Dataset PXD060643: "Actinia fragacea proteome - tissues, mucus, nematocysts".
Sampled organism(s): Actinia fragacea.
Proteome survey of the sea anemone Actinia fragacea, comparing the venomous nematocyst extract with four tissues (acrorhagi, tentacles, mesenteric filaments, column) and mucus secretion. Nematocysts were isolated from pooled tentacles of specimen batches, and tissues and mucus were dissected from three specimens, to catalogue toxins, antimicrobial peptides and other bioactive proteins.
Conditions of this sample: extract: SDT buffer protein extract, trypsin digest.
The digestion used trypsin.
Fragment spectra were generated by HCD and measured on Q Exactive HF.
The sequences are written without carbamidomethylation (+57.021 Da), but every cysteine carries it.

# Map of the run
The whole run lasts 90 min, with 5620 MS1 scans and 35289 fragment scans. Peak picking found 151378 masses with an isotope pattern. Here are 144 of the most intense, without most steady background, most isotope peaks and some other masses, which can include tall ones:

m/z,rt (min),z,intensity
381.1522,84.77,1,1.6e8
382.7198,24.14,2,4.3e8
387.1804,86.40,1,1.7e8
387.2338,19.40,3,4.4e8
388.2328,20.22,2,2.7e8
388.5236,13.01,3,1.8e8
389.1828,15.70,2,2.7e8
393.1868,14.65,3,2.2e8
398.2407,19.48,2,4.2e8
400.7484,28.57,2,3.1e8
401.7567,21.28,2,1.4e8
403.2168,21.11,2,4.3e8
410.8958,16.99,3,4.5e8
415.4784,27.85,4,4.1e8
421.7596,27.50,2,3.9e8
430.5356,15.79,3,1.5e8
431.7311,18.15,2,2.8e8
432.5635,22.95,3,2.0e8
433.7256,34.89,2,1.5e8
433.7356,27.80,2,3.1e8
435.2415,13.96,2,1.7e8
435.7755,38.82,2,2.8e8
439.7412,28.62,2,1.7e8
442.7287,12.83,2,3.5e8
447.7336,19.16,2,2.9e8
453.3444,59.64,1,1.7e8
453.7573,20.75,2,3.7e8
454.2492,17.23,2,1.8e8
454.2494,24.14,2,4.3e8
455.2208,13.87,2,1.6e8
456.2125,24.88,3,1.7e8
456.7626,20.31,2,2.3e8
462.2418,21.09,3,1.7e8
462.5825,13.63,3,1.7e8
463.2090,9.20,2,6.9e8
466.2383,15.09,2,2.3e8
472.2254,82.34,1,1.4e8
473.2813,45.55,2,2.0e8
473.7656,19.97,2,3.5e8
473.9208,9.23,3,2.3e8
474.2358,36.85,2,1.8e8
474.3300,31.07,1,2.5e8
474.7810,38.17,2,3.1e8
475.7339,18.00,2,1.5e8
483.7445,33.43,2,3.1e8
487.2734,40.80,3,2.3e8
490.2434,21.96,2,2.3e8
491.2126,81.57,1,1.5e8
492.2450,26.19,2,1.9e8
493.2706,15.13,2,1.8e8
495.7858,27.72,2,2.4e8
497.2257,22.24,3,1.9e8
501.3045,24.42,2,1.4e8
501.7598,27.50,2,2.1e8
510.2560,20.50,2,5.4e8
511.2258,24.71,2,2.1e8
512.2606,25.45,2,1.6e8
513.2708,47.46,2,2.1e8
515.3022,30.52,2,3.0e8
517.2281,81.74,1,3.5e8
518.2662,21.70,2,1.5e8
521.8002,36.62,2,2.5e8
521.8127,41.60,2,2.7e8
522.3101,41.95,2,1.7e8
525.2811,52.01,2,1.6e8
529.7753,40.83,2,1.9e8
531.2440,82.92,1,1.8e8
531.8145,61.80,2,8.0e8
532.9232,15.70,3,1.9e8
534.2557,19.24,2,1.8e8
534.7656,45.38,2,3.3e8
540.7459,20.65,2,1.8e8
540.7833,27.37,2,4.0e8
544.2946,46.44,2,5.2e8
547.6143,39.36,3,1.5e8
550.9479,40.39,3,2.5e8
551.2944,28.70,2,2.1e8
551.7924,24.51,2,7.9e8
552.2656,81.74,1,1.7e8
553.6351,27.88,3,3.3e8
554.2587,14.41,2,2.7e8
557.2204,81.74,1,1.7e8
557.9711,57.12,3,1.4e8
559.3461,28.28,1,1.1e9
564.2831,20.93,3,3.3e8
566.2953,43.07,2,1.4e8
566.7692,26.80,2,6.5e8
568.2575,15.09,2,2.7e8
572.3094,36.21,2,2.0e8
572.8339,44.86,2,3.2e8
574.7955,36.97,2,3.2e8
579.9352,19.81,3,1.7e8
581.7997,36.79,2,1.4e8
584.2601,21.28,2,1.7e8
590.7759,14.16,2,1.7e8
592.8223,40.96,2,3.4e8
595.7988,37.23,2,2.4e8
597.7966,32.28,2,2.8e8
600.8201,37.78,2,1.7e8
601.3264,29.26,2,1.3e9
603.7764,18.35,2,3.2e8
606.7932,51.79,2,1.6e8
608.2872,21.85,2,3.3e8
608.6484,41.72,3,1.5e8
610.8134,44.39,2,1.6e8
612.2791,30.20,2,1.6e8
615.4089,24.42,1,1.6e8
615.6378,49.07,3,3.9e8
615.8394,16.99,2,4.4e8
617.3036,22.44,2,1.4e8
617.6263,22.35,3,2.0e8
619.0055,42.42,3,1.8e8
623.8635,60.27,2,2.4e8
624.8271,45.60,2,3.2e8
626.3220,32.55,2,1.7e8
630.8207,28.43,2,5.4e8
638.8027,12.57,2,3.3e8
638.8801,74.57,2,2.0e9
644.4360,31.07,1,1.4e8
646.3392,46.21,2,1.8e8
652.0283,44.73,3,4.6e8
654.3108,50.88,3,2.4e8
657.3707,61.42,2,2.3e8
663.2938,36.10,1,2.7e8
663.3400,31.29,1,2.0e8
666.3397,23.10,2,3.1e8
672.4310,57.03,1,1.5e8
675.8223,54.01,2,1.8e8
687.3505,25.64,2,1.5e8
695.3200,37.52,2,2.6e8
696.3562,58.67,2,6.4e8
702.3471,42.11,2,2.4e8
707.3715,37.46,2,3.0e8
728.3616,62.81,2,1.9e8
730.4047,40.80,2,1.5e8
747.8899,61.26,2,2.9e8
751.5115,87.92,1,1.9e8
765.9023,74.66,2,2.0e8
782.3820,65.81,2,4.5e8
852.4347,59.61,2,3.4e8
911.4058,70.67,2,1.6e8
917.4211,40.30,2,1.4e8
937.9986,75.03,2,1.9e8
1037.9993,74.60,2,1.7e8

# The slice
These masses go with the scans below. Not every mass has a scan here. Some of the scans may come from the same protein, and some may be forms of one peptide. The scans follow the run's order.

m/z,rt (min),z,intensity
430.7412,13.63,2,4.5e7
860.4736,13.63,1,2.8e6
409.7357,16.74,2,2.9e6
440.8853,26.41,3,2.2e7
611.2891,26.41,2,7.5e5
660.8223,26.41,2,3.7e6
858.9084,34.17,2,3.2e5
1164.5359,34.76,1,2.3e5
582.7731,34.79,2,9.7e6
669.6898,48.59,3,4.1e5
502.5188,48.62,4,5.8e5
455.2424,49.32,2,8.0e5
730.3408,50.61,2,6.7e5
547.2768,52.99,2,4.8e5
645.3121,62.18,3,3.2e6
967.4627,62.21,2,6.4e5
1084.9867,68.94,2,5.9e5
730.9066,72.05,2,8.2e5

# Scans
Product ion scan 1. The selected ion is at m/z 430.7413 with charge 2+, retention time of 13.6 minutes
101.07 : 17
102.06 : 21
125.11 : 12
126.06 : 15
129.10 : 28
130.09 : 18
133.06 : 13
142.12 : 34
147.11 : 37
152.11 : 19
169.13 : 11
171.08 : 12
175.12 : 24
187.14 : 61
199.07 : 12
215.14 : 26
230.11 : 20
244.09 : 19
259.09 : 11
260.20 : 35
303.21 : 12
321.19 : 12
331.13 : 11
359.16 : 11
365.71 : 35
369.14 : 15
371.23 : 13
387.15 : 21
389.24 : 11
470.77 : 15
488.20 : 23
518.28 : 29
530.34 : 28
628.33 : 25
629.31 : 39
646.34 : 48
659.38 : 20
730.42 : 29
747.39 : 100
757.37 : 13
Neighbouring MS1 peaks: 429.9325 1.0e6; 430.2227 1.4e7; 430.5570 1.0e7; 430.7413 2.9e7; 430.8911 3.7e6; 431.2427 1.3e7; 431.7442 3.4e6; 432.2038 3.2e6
First choice: LTQEEIK (very high)
Ions assigned: Imm-Q at 101.07 | Imm-E at 102.06 | y1-H2O at 129.10 | y1-NH3 at 130.09 | y1 at 147.11 | a2 at 187.14 | b2 at 215.14 | internal TQ at 230.11 | internal EE at 259.09 | y2 at 260.20 | internal TQE at 359.16 | internal QEE-H2O at 369.14 | y3-H2O at 371.23 | internal QEE at 387.15 | y3 at 389.24 | internal TQEE at 488.20 | y4 at 518.28 | y5-H2O at 628.33 | y5-NH3 at 629.31 | y5 at 646.34 | y6 at 747.39

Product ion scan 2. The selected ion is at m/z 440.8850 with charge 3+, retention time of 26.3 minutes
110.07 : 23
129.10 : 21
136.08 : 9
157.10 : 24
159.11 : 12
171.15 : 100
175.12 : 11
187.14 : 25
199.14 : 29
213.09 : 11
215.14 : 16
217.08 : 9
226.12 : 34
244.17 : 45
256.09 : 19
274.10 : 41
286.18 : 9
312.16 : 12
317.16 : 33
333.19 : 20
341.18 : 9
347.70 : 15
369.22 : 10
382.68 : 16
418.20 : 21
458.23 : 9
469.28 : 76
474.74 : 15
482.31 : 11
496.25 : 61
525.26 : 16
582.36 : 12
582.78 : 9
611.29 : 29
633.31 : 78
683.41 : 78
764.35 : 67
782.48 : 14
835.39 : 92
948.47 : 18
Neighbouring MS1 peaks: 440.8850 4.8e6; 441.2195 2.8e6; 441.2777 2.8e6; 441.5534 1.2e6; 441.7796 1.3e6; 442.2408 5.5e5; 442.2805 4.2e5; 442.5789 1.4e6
First choice: VGDTLAMHYTGR (very high)
Ions assigned: Imm-H at 110.07 | a2 at 129.10 | Imm-Y at 136.08 | b2 at 157.10 | y1 at 175.12 | internal TL-CO at 187.14 | internal TL at 215.14 | internal DT at 217.08 | internal GDT-H2O at 256.09 | internal GDT at 274.10 | internal TLA at 286.18 | y5²⁺ at 317.16 | y3 at 333.19 | y6²⁺ at 382.68 | y7²⁺ at 418.20 | y8²⁺ at 474.74 | y4 at 496.25 | y9²⁺ at 525.26 | y10²⁺ at 582.78 | y11²⁺ at 611.29 | y5 at 633.31 | y6 at 764.35 | y7 at 835.39 | y8 at 948.47

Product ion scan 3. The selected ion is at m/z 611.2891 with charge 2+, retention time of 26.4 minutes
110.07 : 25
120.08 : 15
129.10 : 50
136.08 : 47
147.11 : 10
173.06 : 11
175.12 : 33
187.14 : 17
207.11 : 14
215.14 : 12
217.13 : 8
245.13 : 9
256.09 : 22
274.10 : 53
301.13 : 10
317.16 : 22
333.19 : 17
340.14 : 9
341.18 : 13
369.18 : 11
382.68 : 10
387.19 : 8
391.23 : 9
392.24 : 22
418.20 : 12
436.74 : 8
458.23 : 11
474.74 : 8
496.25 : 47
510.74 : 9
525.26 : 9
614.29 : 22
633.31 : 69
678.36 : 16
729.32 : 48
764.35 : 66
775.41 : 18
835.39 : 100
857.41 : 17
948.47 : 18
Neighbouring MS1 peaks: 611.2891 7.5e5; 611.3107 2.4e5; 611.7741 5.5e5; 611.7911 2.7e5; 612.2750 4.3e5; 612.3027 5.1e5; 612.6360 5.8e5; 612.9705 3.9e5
Compared with scan 2, the neutral mass is about 99.07 Da lighter. The two peak together, so the shorter may have broken off the longer in the ion source. The peaks in common include that scan's y5²⁺, y6, y6²⁺, y7, y7²⁺, y8, y8²⁺ and y9²⁺.
First choice: GDTLAMHYTGR (very high)
Ions assigned: Imm-H at 110.07 | Imm-Y at 136.08 | b2 at 173.06 | y1 at 175.12 | internal TL-CO at 187.14 | internal TL at 215.14 | b3-H2O at 256.09 | b3 at 274.10 | internal HY at 301.13 | y5²⁺ at 317.16 | y3 at 333.19 | internal AMH at 340.14 | b4-H2O at 369.18 | y6²⁺ at 382.68 | b4 at 387.19 | y7²⁺ at 418.20 | b5 at 458.23 | y8²⁺ at 474.74 | y4 at 496.25 | y9²⁺ at 525.26 | y5 at 633.31 | y6 at 764.35 | y7 at 835.39 | y8 at 948.47

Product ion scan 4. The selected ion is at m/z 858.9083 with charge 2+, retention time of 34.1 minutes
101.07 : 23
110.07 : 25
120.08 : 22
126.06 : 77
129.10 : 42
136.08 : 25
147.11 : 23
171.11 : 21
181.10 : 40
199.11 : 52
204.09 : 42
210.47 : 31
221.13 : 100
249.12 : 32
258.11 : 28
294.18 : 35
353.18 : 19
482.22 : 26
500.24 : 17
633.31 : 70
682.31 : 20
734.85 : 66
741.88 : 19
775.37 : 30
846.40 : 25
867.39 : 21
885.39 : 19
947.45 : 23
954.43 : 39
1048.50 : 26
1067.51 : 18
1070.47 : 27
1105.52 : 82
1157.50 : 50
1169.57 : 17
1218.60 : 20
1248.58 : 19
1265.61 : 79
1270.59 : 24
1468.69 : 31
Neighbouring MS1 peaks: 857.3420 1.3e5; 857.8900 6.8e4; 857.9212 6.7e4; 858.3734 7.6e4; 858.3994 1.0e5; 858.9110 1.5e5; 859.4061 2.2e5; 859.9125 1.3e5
First choice: none found

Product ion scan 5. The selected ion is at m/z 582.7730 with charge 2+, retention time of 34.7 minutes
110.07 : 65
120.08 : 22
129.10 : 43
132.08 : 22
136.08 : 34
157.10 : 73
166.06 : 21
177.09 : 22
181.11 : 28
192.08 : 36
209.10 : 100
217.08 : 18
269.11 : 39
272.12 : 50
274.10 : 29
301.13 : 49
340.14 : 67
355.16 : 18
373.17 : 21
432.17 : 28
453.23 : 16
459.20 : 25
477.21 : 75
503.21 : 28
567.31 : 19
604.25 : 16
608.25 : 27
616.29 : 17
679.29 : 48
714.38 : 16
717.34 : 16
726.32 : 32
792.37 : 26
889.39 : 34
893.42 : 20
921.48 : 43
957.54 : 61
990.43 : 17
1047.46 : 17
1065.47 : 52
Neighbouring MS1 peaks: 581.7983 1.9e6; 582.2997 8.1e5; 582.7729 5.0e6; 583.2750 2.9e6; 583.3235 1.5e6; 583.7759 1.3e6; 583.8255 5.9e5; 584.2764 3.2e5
Relative to scan 2, this peptide measures about 156.10 Da lighter. The peaks in common include scan 2's b2. Moved by the same mass: scan 2's y3 to 177.09 (y2 here), y5 to 477.21 (y4 here), y6 to 608.25 (y5 here), y7 to 679.29 (y6 here), y8 to 792.37 (y7 here).
First choice: VGDTLAMHYTG (very high)
Ions assigned: Imm-H at 110.07 | a2 at 129.10 | Imm-Y at 136.08 | b2 at 157.10 | y2 at 177.09 | internal DT at 217.08 | internal MH at 269.11 | b3 at 272.12 | internal GDT at 274.10 | internal HY at 301.13 | internal AMH at 340.14 | b4-H2O at 355.16 | b4 at 373.17 | internal MHY at 432.17 | internal LAMH at 453.23 | y4-H2O at 459.20 | y4 at 477.21 | internal AMHY at 503.21 | y5 at 608.25 | y6 at 679.29 | y7 at 792.37 | y8 at 893.42 | y9-H2O at 990.43 | y10-H2O at 1047.46 | y10 at 1065.47

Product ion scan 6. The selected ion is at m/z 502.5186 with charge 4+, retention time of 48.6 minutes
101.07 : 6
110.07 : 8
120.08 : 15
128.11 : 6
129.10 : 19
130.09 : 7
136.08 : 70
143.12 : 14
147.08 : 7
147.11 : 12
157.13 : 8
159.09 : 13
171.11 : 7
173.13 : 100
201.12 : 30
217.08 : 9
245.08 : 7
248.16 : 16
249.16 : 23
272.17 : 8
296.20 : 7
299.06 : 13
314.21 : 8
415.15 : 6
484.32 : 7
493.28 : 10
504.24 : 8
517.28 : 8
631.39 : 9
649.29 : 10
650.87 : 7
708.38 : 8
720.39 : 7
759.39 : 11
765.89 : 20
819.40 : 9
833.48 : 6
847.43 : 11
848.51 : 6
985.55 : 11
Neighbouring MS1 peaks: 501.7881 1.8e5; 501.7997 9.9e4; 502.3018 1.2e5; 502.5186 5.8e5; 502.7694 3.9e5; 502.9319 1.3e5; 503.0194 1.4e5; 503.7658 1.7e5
First choice: SILYDDTTIHKVEMITK (very high)
Ions assigned: Imm-H at 110.07 | y1-H2O at 129.10 | y1-NH3 at 130.09 | Imm-Y at 136.08 | y1 at 147.11 | a2 at 173.13 | b2 at 201.12 | internal DT at 217.08 | y2 at 248.16 | b3-H2O at 296.20 | b3 at 314.21 | y8²⁺ at 493.28 | y11²⁺ at 650.87 | y12²⁺ at 708.38 | y6 at 720.39 | y13²⁺ at 765.89 | y14²⁺ at 847.43 | y8 at 985.55

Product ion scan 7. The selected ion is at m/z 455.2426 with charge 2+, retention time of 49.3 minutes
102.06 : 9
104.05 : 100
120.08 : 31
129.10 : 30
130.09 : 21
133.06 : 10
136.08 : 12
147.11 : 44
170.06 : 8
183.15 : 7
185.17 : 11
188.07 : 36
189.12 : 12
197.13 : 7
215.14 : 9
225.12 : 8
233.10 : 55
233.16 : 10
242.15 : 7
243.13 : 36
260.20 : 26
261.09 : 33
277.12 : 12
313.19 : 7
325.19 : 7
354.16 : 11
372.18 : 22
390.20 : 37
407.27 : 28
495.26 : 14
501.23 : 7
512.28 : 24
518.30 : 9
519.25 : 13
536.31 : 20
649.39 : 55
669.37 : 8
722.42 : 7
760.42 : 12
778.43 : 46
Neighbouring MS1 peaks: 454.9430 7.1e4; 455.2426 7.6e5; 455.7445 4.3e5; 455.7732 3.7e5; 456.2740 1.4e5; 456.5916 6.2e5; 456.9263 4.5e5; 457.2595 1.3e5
First choice: MELEFIK (very high)
Ions assigned: Imm-E at 102.06 | Imm-M at 104.05 | Imm-F at 120.08 | y1-H2O at 129.10 | y1-NH3 at 130.09 | y1 at 147.11 | internal EL-CO at 215.14 | internal EL-H2O at 225.12 | a2 at 233.10 | internal EL at 243.13 | y2 at 260.20 | b2 at 261.09 | internal EF at 277.12 | internal ELE-H2O at 354.16 | internal ELE at 372.18 | internal LEF at 390.20 | y3 at 407.27 | y4-H2O at 518.30 | internal ELEF at 519.25 | y4 at 536.31 | y5 at 649.39 | y6-H2O at 760.42 | y6 at 778.43

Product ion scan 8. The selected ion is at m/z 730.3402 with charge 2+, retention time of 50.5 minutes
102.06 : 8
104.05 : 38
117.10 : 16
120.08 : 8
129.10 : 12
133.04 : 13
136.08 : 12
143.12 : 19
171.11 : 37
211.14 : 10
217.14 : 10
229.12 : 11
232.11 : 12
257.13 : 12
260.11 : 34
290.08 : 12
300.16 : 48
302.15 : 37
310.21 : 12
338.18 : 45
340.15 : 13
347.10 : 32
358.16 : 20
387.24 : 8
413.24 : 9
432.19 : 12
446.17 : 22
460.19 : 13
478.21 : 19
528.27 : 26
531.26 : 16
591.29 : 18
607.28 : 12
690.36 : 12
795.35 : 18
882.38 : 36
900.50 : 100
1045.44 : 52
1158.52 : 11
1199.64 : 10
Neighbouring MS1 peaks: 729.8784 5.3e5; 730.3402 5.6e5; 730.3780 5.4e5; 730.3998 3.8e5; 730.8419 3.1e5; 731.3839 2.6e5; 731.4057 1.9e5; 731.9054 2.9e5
First choice: IGMIYSGMGPDYR (very high)
Ions assigned: Imm-M at 104.05 | Imm-Y at 136.08 | a2 at 143.12 | b2 at 171.11 | b3 at 302.15 | y2 at 338.18 | y5 at 607.28 | y7 at 795.35 | y8 at 882.38 | y9 at 1045.44 | y10 at 1158.52

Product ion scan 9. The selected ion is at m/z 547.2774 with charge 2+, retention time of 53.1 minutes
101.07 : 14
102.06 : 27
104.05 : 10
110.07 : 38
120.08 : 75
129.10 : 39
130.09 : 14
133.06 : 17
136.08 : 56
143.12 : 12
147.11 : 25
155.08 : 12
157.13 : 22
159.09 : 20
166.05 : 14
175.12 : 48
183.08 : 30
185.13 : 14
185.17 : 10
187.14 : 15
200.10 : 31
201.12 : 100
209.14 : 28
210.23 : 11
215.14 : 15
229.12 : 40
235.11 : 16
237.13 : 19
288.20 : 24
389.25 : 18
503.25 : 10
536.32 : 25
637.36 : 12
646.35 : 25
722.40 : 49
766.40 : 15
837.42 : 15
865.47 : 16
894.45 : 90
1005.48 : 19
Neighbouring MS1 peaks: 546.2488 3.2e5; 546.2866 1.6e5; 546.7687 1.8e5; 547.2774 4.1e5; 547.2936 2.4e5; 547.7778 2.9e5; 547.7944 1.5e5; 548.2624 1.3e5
First choice: AQGDWFTLR (very high)
Ions assigned: Imm-Q at 101.07 | Imm-F at 120.08 | Imm-W at 159.09 | y1 at 175.12 | b2-NH3 at 183.08 | internal TL-CO at 187.14 | b2 at 200.10 | internal TL at 215.14 | y2 at 288.20 | y3 at 389.25 | y4 at 536.32 | y5 at 722.40 | y6 at 837.42 | y7 at 894.45 | y8-NH3 at 1005.48

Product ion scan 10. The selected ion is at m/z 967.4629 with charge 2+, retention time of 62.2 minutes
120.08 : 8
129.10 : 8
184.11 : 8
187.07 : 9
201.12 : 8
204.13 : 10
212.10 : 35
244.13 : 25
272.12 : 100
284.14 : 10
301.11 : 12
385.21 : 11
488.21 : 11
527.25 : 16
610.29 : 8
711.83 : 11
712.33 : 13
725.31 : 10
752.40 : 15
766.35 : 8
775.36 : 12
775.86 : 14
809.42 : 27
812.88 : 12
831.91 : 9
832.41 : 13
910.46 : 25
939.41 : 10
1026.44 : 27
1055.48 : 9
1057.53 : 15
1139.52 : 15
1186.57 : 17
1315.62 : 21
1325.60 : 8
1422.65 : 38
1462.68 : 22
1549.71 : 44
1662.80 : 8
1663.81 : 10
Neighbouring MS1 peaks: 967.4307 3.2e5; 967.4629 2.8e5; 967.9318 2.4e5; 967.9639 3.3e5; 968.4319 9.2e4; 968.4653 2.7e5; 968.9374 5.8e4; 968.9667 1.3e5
First choice: DGVISFEEFTGPKHEEL (very high)
Ions assigned: Imm-F at 120.08 | internal IS at 201.12 | a3 at 244.13 | b3 at 272.12 | b4 at 385.21 | y4 at 527.25 | y6 at 752.40 | y13-H2O²⁺ at 766.35 | y13²⁺ at 775.36 | y13²⁺ iso1 at 775.86 | y7 at 809.42 | y14²⁺ at 831.91 | y14²⁺ iso1 at 832.41 | y8 at 910.46 | y9 at 1057.53 | y10 at 1186.57 | y11 at 1315.62 | y12 at 1462.68 | y13 at 1549.71 | y14 at 1662.80 | y14 iso1 at 1663.81

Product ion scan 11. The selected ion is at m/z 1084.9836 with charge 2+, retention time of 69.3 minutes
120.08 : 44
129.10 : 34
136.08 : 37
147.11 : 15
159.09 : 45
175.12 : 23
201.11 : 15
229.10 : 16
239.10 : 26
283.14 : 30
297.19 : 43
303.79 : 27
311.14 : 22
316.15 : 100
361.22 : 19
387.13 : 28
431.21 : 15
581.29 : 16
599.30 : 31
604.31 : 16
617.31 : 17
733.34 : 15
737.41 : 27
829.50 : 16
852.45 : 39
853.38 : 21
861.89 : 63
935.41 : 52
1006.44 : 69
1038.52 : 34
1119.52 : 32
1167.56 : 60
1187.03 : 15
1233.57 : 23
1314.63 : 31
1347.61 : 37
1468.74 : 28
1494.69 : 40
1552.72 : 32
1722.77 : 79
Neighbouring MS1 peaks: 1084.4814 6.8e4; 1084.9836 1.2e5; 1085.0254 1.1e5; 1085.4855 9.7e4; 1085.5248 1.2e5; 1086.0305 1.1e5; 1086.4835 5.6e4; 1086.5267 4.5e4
First choice: SDLMPMFNNLASDEQDSVR (very high)
Ions assigned: Imm-F at 120.08 | y1 at 175.12 | internal MP-CO at 201.11 | internal MP at 229.10 | b3 at 316.15 | y3 at 361.22 | y5 at 604.31 | y6 at 733.34 | y15-NH3²⁺ at 853.38 | y15²⁺ at 861.89 | y8 at 935.41 | y9 at 1006.44 | y10 at 1119.52 | y11 at 1233.57 | y12 at 1347.61 | y13 at 1494.69 | y15 at 1722.77

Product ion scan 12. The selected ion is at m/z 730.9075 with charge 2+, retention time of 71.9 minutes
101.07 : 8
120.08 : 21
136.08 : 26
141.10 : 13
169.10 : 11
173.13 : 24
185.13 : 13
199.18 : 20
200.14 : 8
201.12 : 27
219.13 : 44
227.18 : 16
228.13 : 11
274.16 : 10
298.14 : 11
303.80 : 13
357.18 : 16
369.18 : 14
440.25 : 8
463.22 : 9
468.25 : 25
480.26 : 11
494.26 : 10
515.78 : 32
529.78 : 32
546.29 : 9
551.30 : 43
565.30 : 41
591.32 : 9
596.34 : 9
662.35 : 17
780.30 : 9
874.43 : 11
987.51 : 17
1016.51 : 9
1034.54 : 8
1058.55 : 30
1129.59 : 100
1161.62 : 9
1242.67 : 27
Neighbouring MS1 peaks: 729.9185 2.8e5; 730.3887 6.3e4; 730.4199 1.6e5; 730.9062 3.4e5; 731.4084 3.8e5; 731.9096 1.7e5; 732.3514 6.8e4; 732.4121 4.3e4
First choice: APAEVKDYLAAIIS (very high)
Ions assigned: Imm-Y at 136.08 | a2 at 141.10 | b2 at 169.10 | internal LA at 185.13 | internal II-CO at 199.18 | y2-H2O at 201.12 | y2 at 219.13 | internal II at 227.18 | internal PAE at 298.14 | b4 at 369.18 | a5 at 440.25 | internal DYLA at 463.22 | b5 at 468.25 | b9²⁺ at 494.26 | b10²⁺ at 529.78 | b11²⁺ at 565.30 | b6 at 596.34 | b8 at 874.43 | b9 at 987.51 | b10 at 1058.55 | b11 at 1129.59 | b12 at 1242.67

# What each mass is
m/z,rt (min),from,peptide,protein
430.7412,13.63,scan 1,LTQEEIK,peptidylprolyl isomerase (A0A6P8HPY9)
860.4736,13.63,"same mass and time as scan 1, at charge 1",LTQEEIK,peptidylprolyl isomerase (A0A6P8HPY9)
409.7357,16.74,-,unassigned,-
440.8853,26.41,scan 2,VGDTLAMHYTGR,peptidylprolyl isomerase (A0A6P8HPY9)
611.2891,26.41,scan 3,GDTLAMHYTGR,peptidylprolyl isomerase (A0A6P8HPY9)
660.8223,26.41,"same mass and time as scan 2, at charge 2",VGDTLAMHYTGR,peptidylprolyl isomerase (A0A6P8HPY9)
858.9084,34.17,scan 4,unassigned,-
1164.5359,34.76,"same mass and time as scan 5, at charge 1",VGDTLAMHYTG,peptidylprolyl isomerase (A0A6P8HPY9)
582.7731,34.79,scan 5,VGDTLAMHYTG,peptidylprolyl isomerase (A0A6P8HPY9)
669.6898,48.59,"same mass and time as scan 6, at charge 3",SILYDDTTIHKVEMITK,Proteasome subunit alpha type (A0A6P8I685)
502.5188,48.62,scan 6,SILYDDTTIHKVEMITK,Proteasome subunit alpha type (A0A6P8I685)
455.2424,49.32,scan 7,MELEFIK,Serine/threonine-protein phosphatase 2A 65 kDa regulatory subunit A alpha isoform-like (A0A6P8IC47)
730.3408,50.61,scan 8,IGMIYSGMGPDYR,Proteasome subunit alpha type (A0A6P8I685)
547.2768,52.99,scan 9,AQGDWFTLR,Serine/threonine-protein phosphatase 2A 65 kDa regulatory subunit A alpha isoform-like (A0A6P8IC47)
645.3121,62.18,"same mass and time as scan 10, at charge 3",DGVISFEEFTGPKHEEL,peptidylprolyl isomerase (A0A6P8HPY9)
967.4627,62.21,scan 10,DGVISFEEFTGPKHEEL,peptidylprolyl isomerase (A0A6P8HPY9)
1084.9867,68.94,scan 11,SDLMPMFNNLASDEQDSVR,Serine/threonine-protein phosphatase 2A 65 kDa regulatory subunit A alpha isoform-like (A0A6P8IC47)
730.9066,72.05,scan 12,APAEVKDYLAAIIS,Proteasome subunit alpha type (A0A6P8I685)

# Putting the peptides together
- Scans 1, 2, 3, 5 and 10: 5 peptides of peptidylprolyl isomerase (LOC116294251, A0A6P8HPY9, Actinia tenebrosa). These scans cover residues 43-54, 153-159 and 192-208 of its 208 residues.
- Scans 6, 8 and 12: 3 peptides of Proteasome subunit alpha type (LOC116299572, A0A6P8I685, Actinia tenebrosa). These scans cover residues 53-69, 71-83 and 221-234 of its 234 residues.
- Scans 7, 9 and 11: 3 peptides of Serine/threonine-protein phosphatase 2A 65 kDa regulatory subunit A alpha isoform-like (LOC116298252, A0A6P8IC47, Actinia tenebrosa). These scans cover residues 136-144 and 196-221 of its 586 residues.